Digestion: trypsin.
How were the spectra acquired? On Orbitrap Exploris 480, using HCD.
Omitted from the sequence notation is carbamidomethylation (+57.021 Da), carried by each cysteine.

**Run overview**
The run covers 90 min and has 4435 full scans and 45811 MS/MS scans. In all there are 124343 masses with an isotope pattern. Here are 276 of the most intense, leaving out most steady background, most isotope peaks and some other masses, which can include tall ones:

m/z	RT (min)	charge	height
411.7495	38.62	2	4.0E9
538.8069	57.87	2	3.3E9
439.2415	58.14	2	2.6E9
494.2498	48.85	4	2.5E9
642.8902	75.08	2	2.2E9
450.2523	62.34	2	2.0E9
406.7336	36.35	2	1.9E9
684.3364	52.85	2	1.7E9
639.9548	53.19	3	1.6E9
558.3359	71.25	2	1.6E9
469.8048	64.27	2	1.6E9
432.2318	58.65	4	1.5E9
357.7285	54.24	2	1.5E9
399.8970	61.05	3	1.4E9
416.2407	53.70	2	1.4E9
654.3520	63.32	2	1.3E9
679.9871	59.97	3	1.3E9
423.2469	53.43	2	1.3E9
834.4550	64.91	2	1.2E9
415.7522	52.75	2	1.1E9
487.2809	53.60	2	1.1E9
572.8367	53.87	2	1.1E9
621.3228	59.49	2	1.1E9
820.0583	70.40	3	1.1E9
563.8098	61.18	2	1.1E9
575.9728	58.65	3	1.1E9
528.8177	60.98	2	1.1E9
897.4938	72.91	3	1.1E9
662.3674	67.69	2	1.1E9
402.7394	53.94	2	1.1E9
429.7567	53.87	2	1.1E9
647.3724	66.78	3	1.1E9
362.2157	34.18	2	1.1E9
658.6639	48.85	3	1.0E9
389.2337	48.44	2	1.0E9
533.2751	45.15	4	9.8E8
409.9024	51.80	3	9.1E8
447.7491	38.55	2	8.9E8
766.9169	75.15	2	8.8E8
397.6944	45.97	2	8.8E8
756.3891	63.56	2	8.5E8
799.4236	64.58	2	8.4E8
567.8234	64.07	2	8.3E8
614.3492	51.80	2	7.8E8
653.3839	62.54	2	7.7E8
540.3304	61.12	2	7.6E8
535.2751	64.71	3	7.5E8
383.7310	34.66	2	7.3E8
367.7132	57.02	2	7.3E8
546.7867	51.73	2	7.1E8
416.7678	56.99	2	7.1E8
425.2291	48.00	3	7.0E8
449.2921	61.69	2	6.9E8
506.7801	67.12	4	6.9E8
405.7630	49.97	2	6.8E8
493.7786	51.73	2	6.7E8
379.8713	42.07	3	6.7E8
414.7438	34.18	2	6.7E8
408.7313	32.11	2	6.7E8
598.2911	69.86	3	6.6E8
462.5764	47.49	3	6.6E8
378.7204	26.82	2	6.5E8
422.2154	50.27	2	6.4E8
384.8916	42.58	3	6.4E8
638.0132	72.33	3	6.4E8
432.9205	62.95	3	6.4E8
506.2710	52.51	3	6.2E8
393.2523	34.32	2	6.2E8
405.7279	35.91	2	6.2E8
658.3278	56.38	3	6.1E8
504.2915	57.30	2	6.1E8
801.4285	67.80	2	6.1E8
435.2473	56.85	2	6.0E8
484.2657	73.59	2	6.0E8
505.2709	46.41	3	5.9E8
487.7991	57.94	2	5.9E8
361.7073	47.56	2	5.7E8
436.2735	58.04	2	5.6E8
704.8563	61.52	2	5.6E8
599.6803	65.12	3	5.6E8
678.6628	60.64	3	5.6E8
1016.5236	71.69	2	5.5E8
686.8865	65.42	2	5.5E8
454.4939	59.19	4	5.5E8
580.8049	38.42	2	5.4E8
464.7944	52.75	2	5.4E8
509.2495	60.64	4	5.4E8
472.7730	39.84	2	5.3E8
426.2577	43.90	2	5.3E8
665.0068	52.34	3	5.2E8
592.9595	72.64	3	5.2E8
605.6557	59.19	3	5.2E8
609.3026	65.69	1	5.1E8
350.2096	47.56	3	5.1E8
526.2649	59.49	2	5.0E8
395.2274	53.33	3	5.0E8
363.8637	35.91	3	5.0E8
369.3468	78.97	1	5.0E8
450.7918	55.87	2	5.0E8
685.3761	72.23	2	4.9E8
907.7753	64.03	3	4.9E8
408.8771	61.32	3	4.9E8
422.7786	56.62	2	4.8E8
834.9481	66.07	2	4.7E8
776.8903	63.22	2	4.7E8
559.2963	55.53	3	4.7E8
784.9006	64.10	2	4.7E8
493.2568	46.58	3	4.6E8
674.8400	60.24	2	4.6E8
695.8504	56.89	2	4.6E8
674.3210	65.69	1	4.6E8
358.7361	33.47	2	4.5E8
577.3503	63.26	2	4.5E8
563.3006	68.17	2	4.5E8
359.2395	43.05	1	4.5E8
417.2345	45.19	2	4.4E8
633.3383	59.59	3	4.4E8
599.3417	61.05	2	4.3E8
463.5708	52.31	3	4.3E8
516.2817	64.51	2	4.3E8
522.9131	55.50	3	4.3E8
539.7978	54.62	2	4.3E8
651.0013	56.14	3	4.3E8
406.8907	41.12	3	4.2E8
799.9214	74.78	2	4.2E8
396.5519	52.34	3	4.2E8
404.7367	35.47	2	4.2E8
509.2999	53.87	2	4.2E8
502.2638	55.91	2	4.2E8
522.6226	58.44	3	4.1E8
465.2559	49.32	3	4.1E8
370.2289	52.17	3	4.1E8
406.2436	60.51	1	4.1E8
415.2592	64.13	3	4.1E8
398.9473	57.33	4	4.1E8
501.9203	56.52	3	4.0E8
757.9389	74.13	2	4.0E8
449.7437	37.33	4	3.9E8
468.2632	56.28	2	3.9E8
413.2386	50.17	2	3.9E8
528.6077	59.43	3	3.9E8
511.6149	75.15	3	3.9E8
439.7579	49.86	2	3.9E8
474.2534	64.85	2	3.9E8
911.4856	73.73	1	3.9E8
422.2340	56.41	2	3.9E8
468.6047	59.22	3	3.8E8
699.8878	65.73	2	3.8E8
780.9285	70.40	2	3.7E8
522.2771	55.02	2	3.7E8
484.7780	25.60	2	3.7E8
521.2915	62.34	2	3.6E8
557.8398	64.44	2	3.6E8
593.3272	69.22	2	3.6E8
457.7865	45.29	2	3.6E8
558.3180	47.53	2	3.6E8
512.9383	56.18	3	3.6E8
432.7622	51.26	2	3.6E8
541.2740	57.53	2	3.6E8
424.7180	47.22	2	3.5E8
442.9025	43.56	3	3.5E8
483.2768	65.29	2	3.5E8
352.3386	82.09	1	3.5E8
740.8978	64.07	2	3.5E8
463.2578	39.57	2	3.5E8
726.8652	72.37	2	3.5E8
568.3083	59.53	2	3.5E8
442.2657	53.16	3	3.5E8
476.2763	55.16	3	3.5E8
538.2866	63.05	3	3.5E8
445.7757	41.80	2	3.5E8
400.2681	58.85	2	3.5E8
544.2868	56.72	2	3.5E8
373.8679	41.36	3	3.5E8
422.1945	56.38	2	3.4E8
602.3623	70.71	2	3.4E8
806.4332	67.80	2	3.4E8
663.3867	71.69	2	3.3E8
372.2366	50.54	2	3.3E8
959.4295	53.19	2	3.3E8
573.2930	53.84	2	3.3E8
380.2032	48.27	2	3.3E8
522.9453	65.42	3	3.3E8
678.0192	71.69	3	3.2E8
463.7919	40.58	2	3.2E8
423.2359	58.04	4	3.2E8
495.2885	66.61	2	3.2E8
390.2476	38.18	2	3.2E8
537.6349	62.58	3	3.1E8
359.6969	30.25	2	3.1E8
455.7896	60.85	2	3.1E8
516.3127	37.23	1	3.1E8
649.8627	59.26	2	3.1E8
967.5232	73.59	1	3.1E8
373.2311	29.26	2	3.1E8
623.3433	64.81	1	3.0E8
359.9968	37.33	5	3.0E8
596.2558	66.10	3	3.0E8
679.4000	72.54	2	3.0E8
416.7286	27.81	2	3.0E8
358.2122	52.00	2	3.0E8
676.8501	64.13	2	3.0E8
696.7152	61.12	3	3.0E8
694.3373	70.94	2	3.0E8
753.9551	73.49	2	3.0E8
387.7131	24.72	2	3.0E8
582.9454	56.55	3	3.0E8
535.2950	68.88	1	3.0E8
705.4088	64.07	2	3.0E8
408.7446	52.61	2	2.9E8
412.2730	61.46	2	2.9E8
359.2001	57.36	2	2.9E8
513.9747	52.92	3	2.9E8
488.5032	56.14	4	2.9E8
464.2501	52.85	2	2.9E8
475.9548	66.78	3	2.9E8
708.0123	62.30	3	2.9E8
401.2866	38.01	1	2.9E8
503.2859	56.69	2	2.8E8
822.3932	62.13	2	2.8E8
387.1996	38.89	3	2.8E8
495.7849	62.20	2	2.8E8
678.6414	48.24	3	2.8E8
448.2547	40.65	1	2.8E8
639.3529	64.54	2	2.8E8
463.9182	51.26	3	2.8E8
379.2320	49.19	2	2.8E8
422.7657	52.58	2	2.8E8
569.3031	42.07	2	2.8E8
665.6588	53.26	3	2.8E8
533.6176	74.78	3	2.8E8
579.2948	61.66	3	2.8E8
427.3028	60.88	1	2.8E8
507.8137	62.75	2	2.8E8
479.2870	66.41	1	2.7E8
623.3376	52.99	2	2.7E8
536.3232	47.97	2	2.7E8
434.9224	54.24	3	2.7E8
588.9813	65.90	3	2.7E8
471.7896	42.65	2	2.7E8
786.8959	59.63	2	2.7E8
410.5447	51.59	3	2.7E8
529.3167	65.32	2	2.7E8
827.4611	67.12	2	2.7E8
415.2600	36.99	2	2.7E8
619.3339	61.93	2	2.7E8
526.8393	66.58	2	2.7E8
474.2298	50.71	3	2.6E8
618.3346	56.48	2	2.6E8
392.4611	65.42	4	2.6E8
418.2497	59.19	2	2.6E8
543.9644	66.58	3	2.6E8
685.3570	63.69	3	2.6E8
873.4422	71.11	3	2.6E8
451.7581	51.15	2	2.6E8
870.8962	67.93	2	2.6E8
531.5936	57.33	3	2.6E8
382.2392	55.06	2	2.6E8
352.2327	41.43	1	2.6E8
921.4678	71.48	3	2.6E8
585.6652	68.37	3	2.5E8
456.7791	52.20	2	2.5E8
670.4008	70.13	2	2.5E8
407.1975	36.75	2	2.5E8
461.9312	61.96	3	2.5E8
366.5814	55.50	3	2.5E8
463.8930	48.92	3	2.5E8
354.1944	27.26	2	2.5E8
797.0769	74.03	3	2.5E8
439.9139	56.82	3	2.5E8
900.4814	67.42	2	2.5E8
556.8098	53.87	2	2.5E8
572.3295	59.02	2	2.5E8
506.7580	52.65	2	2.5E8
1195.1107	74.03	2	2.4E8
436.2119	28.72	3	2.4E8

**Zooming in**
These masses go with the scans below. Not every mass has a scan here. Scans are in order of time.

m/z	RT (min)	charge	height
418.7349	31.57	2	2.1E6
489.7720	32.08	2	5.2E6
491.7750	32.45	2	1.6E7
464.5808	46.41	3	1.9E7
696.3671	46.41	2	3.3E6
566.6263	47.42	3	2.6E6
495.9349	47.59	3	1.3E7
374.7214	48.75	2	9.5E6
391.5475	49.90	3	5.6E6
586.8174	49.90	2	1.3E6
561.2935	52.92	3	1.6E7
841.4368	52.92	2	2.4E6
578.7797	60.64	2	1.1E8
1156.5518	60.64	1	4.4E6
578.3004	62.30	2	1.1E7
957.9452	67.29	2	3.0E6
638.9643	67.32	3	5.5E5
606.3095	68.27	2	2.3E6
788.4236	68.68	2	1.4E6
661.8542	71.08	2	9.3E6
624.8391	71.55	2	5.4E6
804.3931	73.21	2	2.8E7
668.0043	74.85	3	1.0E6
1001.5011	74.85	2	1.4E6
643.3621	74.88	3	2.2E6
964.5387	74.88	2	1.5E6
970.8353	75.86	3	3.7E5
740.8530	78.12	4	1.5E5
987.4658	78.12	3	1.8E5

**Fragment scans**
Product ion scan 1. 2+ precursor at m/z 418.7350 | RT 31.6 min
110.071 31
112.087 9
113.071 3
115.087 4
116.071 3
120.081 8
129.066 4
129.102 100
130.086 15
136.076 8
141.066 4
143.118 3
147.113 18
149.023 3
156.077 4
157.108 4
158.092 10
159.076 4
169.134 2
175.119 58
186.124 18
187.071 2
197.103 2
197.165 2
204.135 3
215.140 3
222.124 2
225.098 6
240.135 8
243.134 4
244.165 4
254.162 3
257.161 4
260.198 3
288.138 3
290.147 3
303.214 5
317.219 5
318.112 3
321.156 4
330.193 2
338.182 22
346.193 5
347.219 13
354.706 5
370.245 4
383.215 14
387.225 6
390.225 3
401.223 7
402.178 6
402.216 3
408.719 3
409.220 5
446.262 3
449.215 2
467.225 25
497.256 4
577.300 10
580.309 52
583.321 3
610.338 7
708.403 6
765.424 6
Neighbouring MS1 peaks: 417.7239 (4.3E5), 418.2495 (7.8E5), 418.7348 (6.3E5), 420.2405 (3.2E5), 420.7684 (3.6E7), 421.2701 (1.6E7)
Match: AGKIEYR - 0.99
Marked peaks: 175.119: y1; 580.309: y4; 467.225: y3; 338.182: y2; 383.215: y6^2+; 158.092: y1-NH3; 112.087: imm(R-NH3); 240.135: b3-NH3; 136.076: imm(Y); 708.403: y5; 765.424: y6; 346.193: y5-NH3^2+; 354.706: y5^2+; 257.161: b3; 370.245: b4; 157.108: y1-H2O; 129.066: b2; 321.156: y2-NH3; 449.215: y3-H2O

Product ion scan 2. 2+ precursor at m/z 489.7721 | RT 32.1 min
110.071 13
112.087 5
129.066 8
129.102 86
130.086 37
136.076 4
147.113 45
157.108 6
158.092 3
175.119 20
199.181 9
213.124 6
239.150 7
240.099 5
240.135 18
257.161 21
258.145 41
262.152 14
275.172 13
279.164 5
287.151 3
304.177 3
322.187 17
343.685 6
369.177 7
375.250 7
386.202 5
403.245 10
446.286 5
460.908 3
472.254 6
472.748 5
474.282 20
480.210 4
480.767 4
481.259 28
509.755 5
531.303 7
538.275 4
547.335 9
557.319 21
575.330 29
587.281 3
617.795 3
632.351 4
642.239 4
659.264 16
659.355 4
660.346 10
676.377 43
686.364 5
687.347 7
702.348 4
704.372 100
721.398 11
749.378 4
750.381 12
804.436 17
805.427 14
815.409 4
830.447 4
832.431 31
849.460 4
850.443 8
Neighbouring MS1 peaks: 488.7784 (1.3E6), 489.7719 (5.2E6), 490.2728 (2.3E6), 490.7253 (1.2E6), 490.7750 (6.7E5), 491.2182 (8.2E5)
Match: RFVATEQK - 0.99
Marked peaks: 704.372: b6; 129.102: y1-H2O; 147.113: y1; 676.377: a6; 258.145: y2-NH3; 130.086: y1-NH3; 832.431: b7; 575.330: b5; 481.259: precursor-NH3^2+; 557.319: b5-H2O; 257.161: y2-H2O; 474.282: b4; 804.436: a7; 275.172: y2; 403.245: b3; 547.335: a5; 687.347: b6-NH3; 375.250: a3; 343.685: b6-H2O^2+; 686.364: b6-H2O; 446.286: a4; 386.202: y3-H2O; 279.164: b5-H2O^2+; 112.087: imm(R-NH3); 815.409: b7-NH3; 480.767: precursor-H2O^2+; 304.177: b2; 287.151: b2-NH3

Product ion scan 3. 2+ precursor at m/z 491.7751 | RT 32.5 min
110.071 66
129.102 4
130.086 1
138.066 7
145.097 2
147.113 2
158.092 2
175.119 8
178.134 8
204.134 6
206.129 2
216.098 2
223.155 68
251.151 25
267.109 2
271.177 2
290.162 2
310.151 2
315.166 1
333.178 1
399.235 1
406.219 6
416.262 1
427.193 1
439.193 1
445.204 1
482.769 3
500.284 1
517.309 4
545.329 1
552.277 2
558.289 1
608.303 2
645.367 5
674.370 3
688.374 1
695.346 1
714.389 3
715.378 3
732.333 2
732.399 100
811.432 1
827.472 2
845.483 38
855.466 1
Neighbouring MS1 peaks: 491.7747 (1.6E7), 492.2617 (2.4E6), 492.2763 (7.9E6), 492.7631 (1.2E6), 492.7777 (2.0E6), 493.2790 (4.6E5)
Match: HISQTQIR - 0.99
Marked peaks: 732.399: y6; 223.155: a2; 110.071: imm(H); 845.483: y7; 251.151: b2; 175.119: y1; 645.367: y5; 517.309: y4; 715.378: y6-NH3; 714.389: y6-H2O; 482.769: precursor-H2O^2+; 158.092: y1-NH3; 271.177: y2-NH3; 216.098: SQ internal; 827.472: y7-H2O; 445.204: SQTQ internal; 695.346: b6; 500.284: y4-NH3; 416.262: y3; 399.235: y3-NH3

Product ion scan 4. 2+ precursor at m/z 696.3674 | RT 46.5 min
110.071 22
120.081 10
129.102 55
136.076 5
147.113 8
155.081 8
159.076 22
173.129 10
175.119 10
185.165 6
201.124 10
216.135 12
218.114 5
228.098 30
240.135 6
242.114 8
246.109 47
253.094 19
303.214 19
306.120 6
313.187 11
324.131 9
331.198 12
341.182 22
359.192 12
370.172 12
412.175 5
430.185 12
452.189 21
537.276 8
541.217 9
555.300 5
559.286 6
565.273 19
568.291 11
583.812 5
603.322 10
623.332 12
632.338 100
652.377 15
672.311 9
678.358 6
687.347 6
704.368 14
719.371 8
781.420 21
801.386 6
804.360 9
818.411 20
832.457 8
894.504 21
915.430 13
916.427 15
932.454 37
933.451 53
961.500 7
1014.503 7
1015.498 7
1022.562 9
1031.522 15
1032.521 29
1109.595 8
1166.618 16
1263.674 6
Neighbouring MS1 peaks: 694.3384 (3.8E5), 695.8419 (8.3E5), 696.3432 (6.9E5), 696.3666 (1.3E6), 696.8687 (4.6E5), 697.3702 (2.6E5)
Match: GAPGSQLESVYRK - 0.99
Marked peaks: 632.338: y11^2+; 129.102: y1-H2O; 781.420: y6; 894.504: y7; 303.214: y2; 1166.618: y10; 652.377: y5; 370.172: b5; 623.332: y11-H2O^2+; 1022.562: y8; 1109.595: y9; 147.113: y1; 242.114: PGS internal; 1263.674: y11; 136.076: imm(Y); 555.300: y9^2+; 583.812: y10^2+

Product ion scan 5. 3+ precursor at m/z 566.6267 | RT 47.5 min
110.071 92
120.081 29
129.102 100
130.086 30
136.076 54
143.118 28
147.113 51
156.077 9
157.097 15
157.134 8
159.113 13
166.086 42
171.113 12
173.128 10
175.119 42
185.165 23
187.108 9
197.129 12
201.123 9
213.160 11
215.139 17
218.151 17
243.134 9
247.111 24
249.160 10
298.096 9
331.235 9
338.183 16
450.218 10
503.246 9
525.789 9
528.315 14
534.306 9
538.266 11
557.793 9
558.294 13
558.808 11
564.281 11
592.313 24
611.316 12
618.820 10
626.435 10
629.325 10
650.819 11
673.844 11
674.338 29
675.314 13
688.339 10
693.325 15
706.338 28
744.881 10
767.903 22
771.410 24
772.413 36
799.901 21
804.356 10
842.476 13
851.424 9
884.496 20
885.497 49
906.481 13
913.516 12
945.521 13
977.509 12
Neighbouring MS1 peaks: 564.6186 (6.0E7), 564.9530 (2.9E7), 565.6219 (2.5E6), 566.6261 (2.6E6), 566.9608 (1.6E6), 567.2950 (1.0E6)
Match: VGIQGEHASNLGGM[+15.9949]LAK - 0.99
Marked peaks: 129.102: a2; 110.071: imm(H); 147.113: y1; 130.086: y1-NH3; 706.338: y14-NH3^2+; 592.313: y6; 767.903: y16-CH4SO^2+; 799.901: y16^2+; 218.151: y2; 157.097: b2; 528.315: y6-CH4SO; 675.314: b14-H2O^2+; 842.476: y9-CH4SO; 913.516: y10-CH4SO; 977.509: y10; 650.819: y13^2+; 618.820: y13-CH4SO^2+; 331.235: y3; 525.789: y11-CH4SO^2+; 557.793: y11^2+; 201.123: y2-NH3

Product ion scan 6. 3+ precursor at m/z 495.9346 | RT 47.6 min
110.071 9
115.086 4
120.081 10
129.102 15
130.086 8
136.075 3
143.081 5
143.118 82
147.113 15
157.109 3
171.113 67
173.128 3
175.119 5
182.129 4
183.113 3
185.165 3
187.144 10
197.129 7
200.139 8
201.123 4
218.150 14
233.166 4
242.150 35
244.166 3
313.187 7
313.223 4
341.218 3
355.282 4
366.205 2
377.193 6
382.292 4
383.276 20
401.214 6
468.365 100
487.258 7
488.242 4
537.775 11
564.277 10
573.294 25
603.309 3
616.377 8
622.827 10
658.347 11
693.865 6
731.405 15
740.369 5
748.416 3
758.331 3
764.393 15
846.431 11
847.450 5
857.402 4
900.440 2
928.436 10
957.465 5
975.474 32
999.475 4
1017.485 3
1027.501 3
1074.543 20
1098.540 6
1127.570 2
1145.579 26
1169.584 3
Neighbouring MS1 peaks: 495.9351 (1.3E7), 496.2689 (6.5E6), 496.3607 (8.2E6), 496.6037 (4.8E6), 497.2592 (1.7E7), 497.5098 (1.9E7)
Match: VAAVAVEDDRLEAK - 0.99
Marked peaks: 143.118: a2; 171.113: b2; 242.150: b3; 975.474: y8; 1145.579: y10; 573.294: y10^2+; 1074.543: y9; 129.102: y1-H2O; 731.405: y6; 147.113: y1; 218.150: y2; 537.775: y9^2+; 658.347: y12^2+; 846.431: y7; 622.827: y11^2+; 616.377: y5; 130.086: y1-NH3; 200.139: y2-H2O; 313.187: AAVA internal; 693.865: y13^2+; 957.465: y8-H2O; 143.081: AA internal; 488.242: y8^2+; 115.086: AA-CO internal; 313.223: a4; 201.123: y2-NH3; 341.218: b4; 1127.570: y10-H2O; 366.205: y6^2+

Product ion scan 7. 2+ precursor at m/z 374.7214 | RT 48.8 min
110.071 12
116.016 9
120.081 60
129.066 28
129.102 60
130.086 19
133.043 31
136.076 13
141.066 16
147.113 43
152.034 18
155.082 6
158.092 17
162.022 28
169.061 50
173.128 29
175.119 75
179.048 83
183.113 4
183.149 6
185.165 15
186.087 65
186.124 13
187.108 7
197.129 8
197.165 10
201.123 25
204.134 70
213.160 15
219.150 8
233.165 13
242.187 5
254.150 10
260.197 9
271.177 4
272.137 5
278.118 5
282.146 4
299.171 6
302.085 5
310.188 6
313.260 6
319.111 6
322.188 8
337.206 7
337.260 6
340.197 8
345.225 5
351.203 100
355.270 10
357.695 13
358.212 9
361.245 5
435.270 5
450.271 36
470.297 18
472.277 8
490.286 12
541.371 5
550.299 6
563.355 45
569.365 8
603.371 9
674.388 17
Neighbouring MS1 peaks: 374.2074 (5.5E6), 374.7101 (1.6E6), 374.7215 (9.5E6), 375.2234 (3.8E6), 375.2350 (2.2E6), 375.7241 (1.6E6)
Match: GQLVFGK - 0.98
Marked peaks: 351.203: y3; 204.134: y2; 186.087: b2; 120.081: imm(F); 129.102: y1-H2O; 169.061: b2-NH3; 563.355: y5; 147.113: y1; 450.271: y4; 130.086: y1-NH3; 158.092: a2; 674.388: y6-NH3; 185.165: LV-CO internal; 213.160: LV internal; 186.124: y2-H2O; 187.108: y2-NH3; 299.171: b3; 271.177: a3; 282.146: b3-NH3

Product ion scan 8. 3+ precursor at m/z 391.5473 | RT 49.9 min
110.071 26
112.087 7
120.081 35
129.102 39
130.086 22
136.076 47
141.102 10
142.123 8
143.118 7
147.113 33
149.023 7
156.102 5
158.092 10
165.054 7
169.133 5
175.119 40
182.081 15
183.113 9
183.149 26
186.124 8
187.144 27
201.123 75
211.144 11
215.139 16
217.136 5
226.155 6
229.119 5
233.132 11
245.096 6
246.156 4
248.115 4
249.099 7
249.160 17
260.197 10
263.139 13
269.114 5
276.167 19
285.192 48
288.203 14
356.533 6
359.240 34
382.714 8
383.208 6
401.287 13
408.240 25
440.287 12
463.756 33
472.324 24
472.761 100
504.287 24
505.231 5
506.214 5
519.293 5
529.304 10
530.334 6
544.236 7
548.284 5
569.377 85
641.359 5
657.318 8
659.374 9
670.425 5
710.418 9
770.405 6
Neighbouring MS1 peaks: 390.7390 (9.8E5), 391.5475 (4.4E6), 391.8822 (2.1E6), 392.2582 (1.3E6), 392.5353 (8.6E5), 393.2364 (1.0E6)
Match: DLEREELLR - 0.99
Marked peaks: 472.761: y7^2+; 201.123: a2; 175.119: y1; 463.756: y7-H2O^2+; 408.240: y6^2+; 288.203: y2; 401.287: y3; 529.304: y8^2+; 158.092: y1-NH3; 659.374: y5; 544.236: EREE internal; 112.087: imm(R-NH3); 530.334: y4; 641.359: y5-H2O; 229.119: b2

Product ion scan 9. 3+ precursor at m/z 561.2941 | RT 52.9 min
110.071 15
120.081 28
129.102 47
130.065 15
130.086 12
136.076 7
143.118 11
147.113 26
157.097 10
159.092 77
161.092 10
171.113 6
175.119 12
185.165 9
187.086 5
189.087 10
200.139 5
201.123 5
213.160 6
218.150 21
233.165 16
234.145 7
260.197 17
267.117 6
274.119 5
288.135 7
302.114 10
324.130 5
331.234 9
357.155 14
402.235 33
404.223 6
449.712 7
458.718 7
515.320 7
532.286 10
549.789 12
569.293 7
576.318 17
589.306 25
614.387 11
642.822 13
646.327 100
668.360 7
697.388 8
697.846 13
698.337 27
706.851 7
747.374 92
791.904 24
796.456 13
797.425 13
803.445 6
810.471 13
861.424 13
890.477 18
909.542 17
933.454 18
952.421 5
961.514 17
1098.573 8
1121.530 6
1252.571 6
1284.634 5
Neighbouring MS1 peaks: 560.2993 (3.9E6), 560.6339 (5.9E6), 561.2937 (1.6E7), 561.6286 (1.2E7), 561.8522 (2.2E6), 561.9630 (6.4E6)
Against scan 5, the neutral mass is about 16.00 Da lighter. Recurring here: scan 5's b2, y1, y2 and y3. Shifted by that mass, divided by the ion's charge: that scan's y6 to 576.318, y10 to 961.514, y11^2+ to 549.789, y13^2+ to 642.822, y16^2+ to 791.904.
Match: VGIQGEHASNLGGMLAK - 0.99
Marked peaks: 129.102: a2; 698.337: y14-NH3^2+; 147.113: y1; 791.904: y16^2+; 218.150: y2; 890.477: y9; 961.514: y10; 576.318: y6; 110.071: imm(H); 861.424: b9-H2O; 697.846: y14-H2O^2+; 642.822: y13^2+; 549.789: y11^2+; 130.086: y1-NH3; 157.097: b2; 331.234: y3; 1098.573: y11; 706.851: y14^2+; 803.445: y8; 201.123: y2-NH3; 200.139: y2-H2O; 324.130: GEH internal; 1284.634: y13

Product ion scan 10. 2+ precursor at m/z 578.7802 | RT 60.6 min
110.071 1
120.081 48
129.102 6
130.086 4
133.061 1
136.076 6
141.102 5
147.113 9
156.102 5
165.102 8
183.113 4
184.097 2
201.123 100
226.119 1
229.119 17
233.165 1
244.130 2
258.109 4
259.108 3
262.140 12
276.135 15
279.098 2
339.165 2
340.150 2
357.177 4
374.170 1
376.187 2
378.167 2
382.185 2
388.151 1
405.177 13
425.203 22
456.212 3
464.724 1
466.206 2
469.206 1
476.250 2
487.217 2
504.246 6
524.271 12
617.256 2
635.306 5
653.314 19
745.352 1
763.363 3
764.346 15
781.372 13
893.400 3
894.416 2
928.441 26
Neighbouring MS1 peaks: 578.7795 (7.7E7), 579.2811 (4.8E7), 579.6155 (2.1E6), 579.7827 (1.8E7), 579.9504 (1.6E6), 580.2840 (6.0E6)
Match: DIFQEVYDK - 0.99
Marked peaks: 201.123: a2; 120.081: imm(F); 928.441: y7; 425.203: y3; 653.314: y5; 229.119: b2; 764.346: y6-NH3; 276.135: FQ internal; 405.177: FQE internal; 781.372: y6; 262.140: y2; 524.271: y4; 147.113: y1; 129.102: y1-H2O; 504.246: b4; 136.076: imm(Y); 635.306: y5-H2O; 258.109: QE internal; 357.177: QEV internal; 130.086: y1-NH3; 763.363: y6-H2O; 456.212: y7-NH3^2+; 382.185: y6-H2O^2+; 279.098: YD internal; 476.250: a4; 244.130: y2-H2O; 378.167: VYD internal; 376.187: b3; 339.165: QEV-H2O internal; 487.217: b4-NH3; 464.724: y7^2+

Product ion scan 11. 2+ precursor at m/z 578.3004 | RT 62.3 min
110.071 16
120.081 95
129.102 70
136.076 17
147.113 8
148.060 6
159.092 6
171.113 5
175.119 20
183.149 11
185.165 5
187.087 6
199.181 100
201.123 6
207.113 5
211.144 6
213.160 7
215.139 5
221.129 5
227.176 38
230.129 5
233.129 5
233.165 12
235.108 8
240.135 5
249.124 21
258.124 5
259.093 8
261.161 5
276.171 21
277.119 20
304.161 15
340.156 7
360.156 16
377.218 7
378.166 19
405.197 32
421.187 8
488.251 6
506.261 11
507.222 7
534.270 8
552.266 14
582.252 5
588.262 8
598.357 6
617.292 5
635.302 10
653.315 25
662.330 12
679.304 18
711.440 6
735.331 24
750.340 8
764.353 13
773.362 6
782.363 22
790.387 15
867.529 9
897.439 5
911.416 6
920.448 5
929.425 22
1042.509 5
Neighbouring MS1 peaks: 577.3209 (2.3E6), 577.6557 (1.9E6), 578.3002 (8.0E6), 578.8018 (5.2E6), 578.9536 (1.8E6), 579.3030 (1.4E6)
Match: LLFETFKEE - 0.99
Marked peaks: 199.181: a2; 120.081: imm(F); 227.176: b2; 405.197: y3; 653.315: y5; 782.363: y6; 929.425: y7; 276.171: FK internal; 249.124: TF internal; 277.119: FE internal; 378.166: FET internal; 360.156: FET-H2O internal; 552.266: y4; 764.353: y6-H2O; 233.165: LF-CO internal; 506.261: ETFK internal; 635.302: y5-H2O; 259.093: y2-H2O; 377.218: TFK internal; 148.060: y1; 911.416: y7-H2O; 261.161: LF internal; 221.129: TF-CO internal; 1042.509: y8

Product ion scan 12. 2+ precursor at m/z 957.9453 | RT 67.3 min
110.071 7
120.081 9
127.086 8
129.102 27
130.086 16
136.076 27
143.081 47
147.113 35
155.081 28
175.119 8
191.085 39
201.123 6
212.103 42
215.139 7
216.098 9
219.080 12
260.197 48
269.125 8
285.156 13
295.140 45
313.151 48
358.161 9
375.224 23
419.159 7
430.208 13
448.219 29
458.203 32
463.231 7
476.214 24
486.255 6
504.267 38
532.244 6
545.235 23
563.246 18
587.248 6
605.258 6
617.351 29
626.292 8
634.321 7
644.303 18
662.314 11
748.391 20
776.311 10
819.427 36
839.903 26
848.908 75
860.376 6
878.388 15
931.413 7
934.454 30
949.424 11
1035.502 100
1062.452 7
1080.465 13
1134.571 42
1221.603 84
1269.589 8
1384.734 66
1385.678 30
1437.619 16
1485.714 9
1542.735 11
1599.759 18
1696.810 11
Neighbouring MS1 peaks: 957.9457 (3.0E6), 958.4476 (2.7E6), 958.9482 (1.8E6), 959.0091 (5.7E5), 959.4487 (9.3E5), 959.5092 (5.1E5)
Match: SMPGGTYSVTDAMIEDLK - 0.99
Marked peaks: 1035.502: y9; 1221.603: y11; 848.908: y16^2+; 313.151: PGGT internal; 260.197: y2; 1134.571: y10; 212.103: PGG internal; 191.085: a2; 504.267: y4; 819.427: y7; 147.113: y1; 934.454: y8; 617.351: y5; 155.081: PG internal; 129.102: y1-H2O; 136.076: imm(Y); 839.903: y16-H2O^2+; 476.214: PGGTY internal; 375.224: y3; 748.391: y6; 563.246: PGGTYS internal; 1599.759: y15; 130.086: y1-NH3; 219.080: b2; 1542.735: y14; 949.424: precursor-NH3^2+; 1696.810: y16; 358.161: IED internal; 1485.714: y13; 216.098: GGT internal; 127.086: PG-CO internal; 419.159: TDAM internal; 486.255: y4-H2O; 201.123: VT internal

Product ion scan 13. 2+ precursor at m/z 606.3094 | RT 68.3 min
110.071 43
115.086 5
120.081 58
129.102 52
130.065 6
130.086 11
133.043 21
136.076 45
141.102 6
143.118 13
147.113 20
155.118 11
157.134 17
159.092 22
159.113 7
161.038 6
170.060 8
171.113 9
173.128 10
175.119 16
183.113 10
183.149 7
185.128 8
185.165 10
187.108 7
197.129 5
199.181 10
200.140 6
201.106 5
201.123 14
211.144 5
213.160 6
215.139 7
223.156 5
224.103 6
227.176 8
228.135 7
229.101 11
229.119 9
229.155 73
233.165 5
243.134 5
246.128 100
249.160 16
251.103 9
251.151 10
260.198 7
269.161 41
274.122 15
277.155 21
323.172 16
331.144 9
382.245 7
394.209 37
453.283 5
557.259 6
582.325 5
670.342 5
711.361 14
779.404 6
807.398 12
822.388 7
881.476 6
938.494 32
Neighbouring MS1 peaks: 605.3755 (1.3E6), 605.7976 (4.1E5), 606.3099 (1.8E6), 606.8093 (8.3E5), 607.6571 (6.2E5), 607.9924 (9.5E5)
Match: CLGGLEEALHI - 0.99
Marked peaks: 246.128: a2; 110.071: imm(H); 269.161: y2; 938.494: y9; 133.043: a1; 274.122: b2; 711.361: y6; 251.151: y2-H2O; 331.144: b3; 228.135: LGG internal; 382.245: y3; 881.476: y8; 453.283: y4; 582.325: y5

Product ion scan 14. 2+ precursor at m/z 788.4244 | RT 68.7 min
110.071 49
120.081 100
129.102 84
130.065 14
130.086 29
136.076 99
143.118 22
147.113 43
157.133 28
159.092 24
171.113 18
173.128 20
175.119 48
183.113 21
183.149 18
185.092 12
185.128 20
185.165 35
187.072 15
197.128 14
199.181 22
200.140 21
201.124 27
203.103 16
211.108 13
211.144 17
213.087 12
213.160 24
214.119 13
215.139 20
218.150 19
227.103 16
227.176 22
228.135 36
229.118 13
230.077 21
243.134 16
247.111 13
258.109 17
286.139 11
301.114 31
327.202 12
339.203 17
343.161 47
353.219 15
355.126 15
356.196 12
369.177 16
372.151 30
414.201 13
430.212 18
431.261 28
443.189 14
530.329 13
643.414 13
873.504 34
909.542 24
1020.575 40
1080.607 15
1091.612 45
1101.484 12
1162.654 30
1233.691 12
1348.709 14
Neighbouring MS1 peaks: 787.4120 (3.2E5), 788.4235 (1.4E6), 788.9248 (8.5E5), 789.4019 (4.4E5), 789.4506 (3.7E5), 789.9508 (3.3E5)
Match: INDAAAFTELVNVAK - 0.99
Marked peaks: 120.081: imm(F); 129.102: y1-H2O; 343.161: b3; 1091.612: y10; 147.113: y1; 1020.575: y9; 228.135: b2; 873.504: y8; 301.114: NDA internal; 1162.654: y11; 372.151: NDAA internal; 130.086: y1-NH3; 431.261: y4; 201.124: y2-NH3; 200.140: a2; 218.150: y2; 258.109: DAA internal; 1348.709: y13; 214.119: AAA internal; 211.108: b2-NH3; 643.414: y6; 530.329: y5; 414.201: b4; 1233.691: y12; 327.202: LVN internal

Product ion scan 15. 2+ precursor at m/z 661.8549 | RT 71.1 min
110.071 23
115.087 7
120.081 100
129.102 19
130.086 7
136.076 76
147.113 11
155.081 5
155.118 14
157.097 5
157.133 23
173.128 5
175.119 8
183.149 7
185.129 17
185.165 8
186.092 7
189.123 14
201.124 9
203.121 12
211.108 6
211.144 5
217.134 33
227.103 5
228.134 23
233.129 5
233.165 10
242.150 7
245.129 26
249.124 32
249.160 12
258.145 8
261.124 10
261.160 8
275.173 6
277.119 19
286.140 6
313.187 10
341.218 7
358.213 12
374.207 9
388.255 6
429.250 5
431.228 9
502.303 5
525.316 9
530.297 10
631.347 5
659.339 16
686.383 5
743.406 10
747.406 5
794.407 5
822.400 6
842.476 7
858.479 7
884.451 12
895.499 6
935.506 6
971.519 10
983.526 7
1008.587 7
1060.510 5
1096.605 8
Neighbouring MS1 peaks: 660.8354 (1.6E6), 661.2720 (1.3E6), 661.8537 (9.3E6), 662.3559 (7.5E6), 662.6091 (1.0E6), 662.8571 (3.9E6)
Match: ALQPYLGVEYIG - 0.99
Marked peaks: 136.076: imm(Y); 157.133: a2; 185.129: b2; 659.339: PYLGVE internal; 189.123: y2; 971.519: b9; 743.406: b7; 530.297: PYLGV internal; 313.187: b3; 431.228: PYLG internal; 374.207: PYL internal; 842.476: b8; 286.140: GVE internal; 686.383: b6

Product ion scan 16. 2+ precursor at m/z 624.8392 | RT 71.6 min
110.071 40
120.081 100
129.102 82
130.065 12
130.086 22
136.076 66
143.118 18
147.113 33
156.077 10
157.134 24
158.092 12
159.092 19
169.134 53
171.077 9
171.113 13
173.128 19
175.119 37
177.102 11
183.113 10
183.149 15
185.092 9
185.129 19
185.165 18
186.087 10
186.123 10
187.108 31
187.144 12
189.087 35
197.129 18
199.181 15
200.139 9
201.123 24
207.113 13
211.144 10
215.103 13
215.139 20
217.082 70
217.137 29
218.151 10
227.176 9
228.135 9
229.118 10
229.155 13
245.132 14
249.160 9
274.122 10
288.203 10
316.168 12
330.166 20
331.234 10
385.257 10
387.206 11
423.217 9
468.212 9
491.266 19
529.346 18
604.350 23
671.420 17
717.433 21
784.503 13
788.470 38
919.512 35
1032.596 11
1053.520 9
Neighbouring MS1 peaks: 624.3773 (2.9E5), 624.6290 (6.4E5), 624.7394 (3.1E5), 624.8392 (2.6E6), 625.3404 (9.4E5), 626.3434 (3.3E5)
Match: SEIMAILCLAK - 0.99
Marked peaks: 129.102: y1-H2O; 217.082: b2; 788.470: y7; 189.087: a2; 919.512: y8; 147.113: y1; 201.123: y2-NH3; 604.350: y5; 130.086: y1-NH3; 717.433: y6; 330.166: b3; 491.266: y4; 316.168: IMA internal; 1032.596: y9; 387.206: ILC internal; 218.151: y2; 331.234: y3; 200.139: y2-H2O

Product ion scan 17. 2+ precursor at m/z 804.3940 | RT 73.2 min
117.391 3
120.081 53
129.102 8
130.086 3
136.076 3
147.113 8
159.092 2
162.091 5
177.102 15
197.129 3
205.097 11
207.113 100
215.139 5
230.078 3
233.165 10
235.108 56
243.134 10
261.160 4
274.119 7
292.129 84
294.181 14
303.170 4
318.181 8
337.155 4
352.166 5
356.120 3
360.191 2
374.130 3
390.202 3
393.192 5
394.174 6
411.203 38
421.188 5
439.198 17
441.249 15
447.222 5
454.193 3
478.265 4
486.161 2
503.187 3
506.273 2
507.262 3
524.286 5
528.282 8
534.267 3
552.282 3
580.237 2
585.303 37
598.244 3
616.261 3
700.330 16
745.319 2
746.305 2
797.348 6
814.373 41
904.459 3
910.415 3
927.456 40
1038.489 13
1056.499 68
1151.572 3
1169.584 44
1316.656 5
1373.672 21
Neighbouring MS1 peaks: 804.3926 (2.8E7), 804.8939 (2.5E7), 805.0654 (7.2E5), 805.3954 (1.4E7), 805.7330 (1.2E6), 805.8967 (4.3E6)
Match: SFGFIEINDGSFFK - 0.99
Marked peaks: 207.113: a2; 292.129: b3; 1056.499: y9; 235.108: b2; 120.081: imm(F); 1169.584: y10; 814.373: y7; 927.456: y8; 411.203: a4; 585.303: y5; 1373.672: y12; 439.198: b4; 700.330: y6; 441.249: y3; 177.102: FG-CO internal; 294.181: y2; 1038.489: y9-H2O; 205.097: FG internal; 243.134: IE internal; 233.165: FI-CO internal; 147.113: y1; 129.102: y1-H2O; 528.282: y4; 318.181: GFI internal; 274.119: b3-H2O; 797.348: y7-NH3; 421.188: b4-H2O; 524.286: a5; 215.139: IE-CO internal; 447.222: GFIE internal; 1316.656: y11; 352.166: FGF internal; 261.160: FI internal; 130.086: y1-NH3; 374.130: NDGS internal; 1151.572: y10-H2O; 552.282: b5; 534.267: b5-H2O; 230.078: ND internal; 390.202: FIE internal

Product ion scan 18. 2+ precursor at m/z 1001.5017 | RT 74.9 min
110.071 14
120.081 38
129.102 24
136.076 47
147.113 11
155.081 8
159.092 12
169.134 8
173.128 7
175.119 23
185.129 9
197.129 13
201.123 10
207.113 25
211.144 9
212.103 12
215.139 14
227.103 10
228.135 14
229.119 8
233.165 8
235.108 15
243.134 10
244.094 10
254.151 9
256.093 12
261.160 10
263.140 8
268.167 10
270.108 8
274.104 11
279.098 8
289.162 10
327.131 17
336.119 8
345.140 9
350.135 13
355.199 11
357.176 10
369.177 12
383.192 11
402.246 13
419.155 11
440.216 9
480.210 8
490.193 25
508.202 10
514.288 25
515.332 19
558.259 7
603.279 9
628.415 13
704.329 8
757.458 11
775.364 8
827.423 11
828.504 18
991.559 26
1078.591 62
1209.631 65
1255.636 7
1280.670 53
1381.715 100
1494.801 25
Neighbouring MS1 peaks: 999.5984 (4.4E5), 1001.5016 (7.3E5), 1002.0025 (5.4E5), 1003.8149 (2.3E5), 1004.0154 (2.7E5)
Match: AYDGTITAMSYAEILLNR - 0.99
Marked peaks: 1381.715: y12; 1209.631: y10; 1078.591: y9; 1280.670: y11; 136.076: imm(Y); 991.559: y8; 207.113: a2; 490.193: b5-H2O; 1494.801: y13; 175.119: y1; 515.332: y4; 235.108: b2; 228.135: LN internal; 215.139: TI internal; 197.129: TI-H2O internal; 628.415: y5; 350.135: b3; 402.246: y3; 256.093: DGT-H2O internal; 274.104: DGT internal; 757.458: y6; 243.134: EI internal; 508.202: b5; 289.162: y2; 603.279: b6-H2O; 279.098: YD internal; 336.119: YDG internal; 704.329: b7-H2O; 775.364: b8-H2O; 480.210: a5

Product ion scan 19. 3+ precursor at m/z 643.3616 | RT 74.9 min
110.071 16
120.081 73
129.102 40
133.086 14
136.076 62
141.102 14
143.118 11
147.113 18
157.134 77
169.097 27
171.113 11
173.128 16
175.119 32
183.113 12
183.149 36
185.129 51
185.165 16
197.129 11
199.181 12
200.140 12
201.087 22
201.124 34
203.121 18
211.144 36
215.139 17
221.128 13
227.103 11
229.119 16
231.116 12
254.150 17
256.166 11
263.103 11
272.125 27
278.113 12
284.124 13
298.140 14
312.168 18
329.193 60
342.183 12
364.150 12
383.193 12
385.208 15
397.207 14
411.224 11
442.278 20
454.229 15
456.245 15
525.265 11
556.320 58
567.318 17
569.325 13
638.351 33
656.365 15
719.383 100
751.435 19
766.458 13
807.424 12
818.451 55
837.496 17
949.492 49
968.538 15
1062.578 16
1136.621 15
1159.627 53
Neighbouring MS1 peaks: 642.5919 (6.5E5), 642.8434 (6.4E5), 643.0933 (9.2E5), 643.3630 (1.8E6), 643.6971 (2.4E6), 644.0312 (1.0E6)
Match: AIAEAISLPLMVYNIPGR - 0.99
Marked peaks: 719.383: y6; 157.134: a2; 136.076: imm(Y); 329.193: y3; 556.320: y5; 818.451: y7; 1159.627: y10; 185.129: b2; 949.492: y8; 183.149: LP-CO internal; 211.144: LP internal; 201.124: IS internal; 638.351: b7-H2O; 175.119: y1; 272.125: AEA internal; 201.087: AE internal; 442.278: y4; 751.435: b8-H2O; 312.168: y3-NH3; 203.121: MV-CO internal; 173.128: IS-CO internal; 1062.578: y9; 456.245: b5; 385.208: b4; 656.365: b7; 569.325: b6; 183.113: IS-H2O internal; 278.113: YN internal; 342.183: PLM internal; 231.116: MV internal; 256.166: b3

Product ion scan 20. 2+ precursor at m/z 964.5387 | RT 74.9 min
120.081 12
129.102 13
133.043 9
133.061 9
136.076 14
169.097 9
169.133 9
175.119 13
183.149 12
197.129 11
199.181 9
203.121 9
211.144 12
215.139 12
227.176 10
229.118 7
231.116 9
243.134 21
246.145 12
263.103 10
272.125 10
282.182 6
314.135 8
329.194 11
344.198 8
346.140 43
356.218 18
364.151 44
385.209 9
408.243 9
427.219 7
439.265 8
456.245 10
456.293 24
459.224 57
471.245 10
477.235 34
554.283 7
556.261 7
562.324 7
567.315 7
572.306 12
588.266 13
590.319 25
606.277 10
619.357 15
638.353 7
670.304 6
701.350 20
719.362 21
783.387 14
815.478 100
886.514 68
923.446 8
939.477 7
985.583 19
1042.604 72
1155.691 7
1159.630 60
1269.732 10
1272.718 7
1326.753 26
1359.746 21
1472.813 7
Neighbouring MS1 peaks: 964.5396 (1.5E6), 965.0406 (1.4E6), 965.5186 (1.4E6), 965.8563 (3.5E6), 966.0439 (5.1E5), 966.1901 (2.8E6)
The same neutral mass as scan 19, in a different charge state and at about the same time. Shared peaks include scan 19's b4, b5, y1, y3 and y10.
Match: AIAEAISLPLMVYNIPGR - 0.90
Marked peaks: 1159.630: y10; 1359.746: y12; 136.076: imm(Y); 175.119: y1; 329.194: y3; 456.245: b5; 385.209: b4; 1272.718: y11; 638.353: b7-H2O

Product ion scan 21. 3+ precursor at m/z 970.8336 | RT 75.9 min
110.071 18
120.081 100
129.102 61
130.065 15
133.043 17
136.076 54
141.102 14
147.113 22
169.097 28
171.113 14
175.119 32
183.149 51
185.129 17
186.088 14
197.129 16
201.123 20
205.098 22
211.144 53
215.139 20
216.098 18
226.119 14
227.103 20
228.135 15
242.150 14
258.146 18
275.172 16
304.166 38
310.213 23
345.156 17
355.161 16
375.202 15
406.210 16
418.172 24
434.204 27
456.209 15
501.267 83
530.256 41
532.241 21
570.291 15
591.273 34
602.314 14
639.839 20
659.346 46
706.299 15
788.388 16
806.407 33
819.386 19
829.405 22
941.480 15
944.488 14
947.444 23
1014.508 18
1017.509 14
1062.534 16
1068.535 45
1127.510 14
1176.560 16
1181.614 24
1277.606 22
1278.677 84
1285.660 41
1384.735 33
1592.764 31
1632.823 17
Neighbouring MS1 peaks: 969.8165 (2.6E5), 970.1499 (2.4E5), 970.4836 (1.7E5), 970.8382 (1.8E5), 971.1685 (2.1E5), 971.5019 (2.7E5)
Match: GASFAVAFMAHTGIGTLPIVYFGTPEQK - 0.90
Marked peaks: 120.081: imm(F); 1278.677: y11; 501.267: y4; 129.102: y1-H2O; 136.076: imm(Y); 1068.535: y9; 806.407: y7; 434.204: b5; 1181.614: y10; 310.213: PIV internal; 147.113: y1; 639.839: y11^2+; 110.071: imm(H); 258.146: y2-NH3; 216.098: b3; 345.156: b4-H2O; 1632.823: b17; 406.210: a5; 355.161: PEQ internal; 275.172: y2; 788.388: y7-H2O; 228.135: GIG internal; 456.209: TPEQ internal; 242.150: AVA internal; 602.314: y5
Likely also present: GGALASVVGTLELLEPEER (2+, m/z 970.52): 175.119: y1; 186.088: b3; 530.256: y4; 1014.508: y8; 1285.660: y11; 1384.735: y12

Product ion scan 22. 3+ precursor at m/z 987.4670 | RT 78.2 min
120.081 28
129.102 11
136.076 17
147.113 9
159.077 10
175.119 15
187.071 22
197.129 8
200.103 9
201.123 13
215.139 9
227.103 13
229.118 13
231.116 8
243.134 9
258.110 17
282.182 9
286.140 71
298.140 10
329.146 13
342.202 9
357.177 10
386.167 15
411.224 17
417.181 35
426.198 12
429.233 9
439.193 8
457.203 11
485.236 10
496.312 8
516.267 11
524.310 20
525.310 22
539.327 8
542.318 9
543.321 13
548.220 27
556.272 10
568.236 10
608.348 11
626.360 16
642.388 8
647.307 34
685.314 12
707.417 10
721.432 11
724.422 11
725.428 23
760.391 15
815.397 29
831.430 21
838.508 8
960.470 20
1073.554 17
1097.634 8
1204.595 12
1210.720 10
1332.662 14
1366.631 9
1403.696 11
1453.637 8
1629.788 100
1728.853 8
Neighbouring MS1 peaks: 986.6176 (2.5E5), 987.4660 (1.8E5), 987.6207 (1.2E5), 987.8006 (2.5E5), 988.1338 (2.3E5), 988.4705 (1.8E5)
Match: DAVMMVEAGAQEVPEAQMLEAIMFGHR - 0.99
Marked peaks: 1629.788: y14; 286.140: b3; 417.181: b4; 647.307: y5; 815.397: y14^2+; 120.081: imm(F); 548.220: b5; 187.071: b2; 831.430: y7; 960.470: y8; 258.110: QE internal; 1073.554: y9; 175.119: y1; 760.391: y6; 386.167: GAQE internal; 1332.662: y11; 229.118: VE internal; 227.103: PE internal; 201.123: VE-CO internal; 329.146: AQE internal; 426.198: PEAQ internal; 1204.595: y10; 1403.696: y12; 516.267: y4; 159.077: a2; 298.140: PEA internal; 357.177: QEV internal; 215.139: LE-CO internal; 243.134: LE internal; 200.103: AQ internal; 231.116: VM internal; 197.129: VP internal; 1728.853: y15

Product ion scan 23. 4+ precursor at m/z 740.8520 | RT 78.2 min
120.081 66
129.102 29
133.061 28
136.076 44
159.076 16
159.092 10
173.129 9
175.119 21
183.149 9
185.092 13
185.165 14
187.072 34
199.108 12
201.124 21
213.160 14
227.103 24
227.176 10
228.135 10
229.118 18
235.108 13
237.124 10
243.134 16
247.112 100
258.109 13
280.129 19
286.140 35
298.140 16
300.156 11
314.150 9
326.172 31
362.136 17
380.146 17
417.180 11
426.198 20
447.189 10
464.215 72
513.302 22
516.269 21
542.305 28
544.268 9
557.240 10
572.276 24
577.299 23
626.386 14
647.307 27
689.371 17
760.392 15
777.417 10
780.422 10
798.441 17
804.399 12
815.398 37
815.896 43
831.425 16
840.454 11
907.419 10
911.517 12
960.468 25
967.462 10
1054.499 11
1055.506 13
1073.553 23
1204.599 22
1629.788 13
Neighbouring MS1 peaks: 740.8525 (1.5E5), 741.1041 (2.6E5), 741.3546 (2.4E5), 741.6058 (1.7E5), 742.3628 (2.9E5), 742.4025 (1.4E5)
The same neutral mass as scan 22, in a different charge state and at about the same time. Shared peaks include scan 22's y5, y6, y7, y8, y9, y10, y14 and y14^2+.
Match: DAVMMVEAGAQEVPEAQMLEAIMFGHR - 0.90
Marked peaks: 120.081: imm(F); 815.896: y14^2+ iso1; 815.398: y14^2+; 286.140: b3; 187.072: b2; 326.172: EVP internal; 647.307: y5; 960.468: y8; 1073.553: y9; 1204.599: y10; 516.269: y4; 175.119: y1; 426.198: PEAQ internal; 280.129: PEA-H2O internal; 831.425: y7; 159.076: a2; 298.140: PEA internal; 760.392: y6; 1629.788: y14; 258.109: EAG internal; 417.180: b4; 300.156: VEA internal; 557.240: PEAQM internal

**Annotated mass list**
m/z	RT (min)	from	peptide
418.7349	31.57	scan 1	AGKIEYR
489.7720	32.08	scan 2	RFVATEQK
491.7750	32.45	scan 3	HISQTQIR
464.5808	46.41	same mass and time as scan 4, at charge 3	GAPGSQLESVYRK
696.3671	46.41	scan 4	GAPGSQLESVYRK
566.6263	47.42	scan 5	VGIQGEHASNLGGM[+15.9949]LAK
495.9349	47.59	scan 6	VAAVAVEDDRLEAK
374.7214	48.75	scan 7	GQLVFGK
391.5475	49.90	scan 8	DLEREELLR
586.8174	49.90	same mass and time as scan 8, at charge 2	DLEREELLR
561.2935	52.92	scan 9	VGIQGEHASNLGGMLAK
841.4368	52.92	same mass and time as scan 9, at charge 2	VGIQGEHASNLGGMLAK
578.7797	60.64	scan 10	DIFQEVYDK
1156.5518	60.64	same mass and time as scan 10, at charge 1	DIFQEVYDK
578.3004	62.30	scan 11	LLFETFKEE
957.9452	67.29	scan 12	SMPGGTYSVTDAMIEDLK
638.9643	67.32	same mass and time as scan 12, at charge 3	SMPGGTYSVTDAMIEDLK
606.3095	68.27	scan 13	CLGGLEEALHI
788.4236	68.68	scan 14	INDAAAFTELVNVAK
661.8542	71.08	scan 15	ALQPYLGVEYIG
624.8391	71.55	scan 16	SEIMAILCLAK
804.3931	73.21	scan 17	SFGFIEINDGSFFK
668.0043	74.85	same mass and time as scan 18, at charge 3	AYDGTITAMSYAEILLNR
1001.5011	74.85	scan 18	AYDGTITAMSYAEILLNR
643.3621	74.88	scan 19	AIAEAISLPLMVYNIPGR
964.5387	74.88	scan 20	AIAEAISLPLMVYNIPGR
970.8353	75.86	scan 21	GASFAVAFMAHTGIGTLPIVYFGTPEQK
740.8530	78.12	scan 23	DAVMMVEAGAQEVPEAQMLEAIMFGHR
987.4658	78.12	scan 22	DAVMMVEAGAQEVPEAQMLEAIMFGHR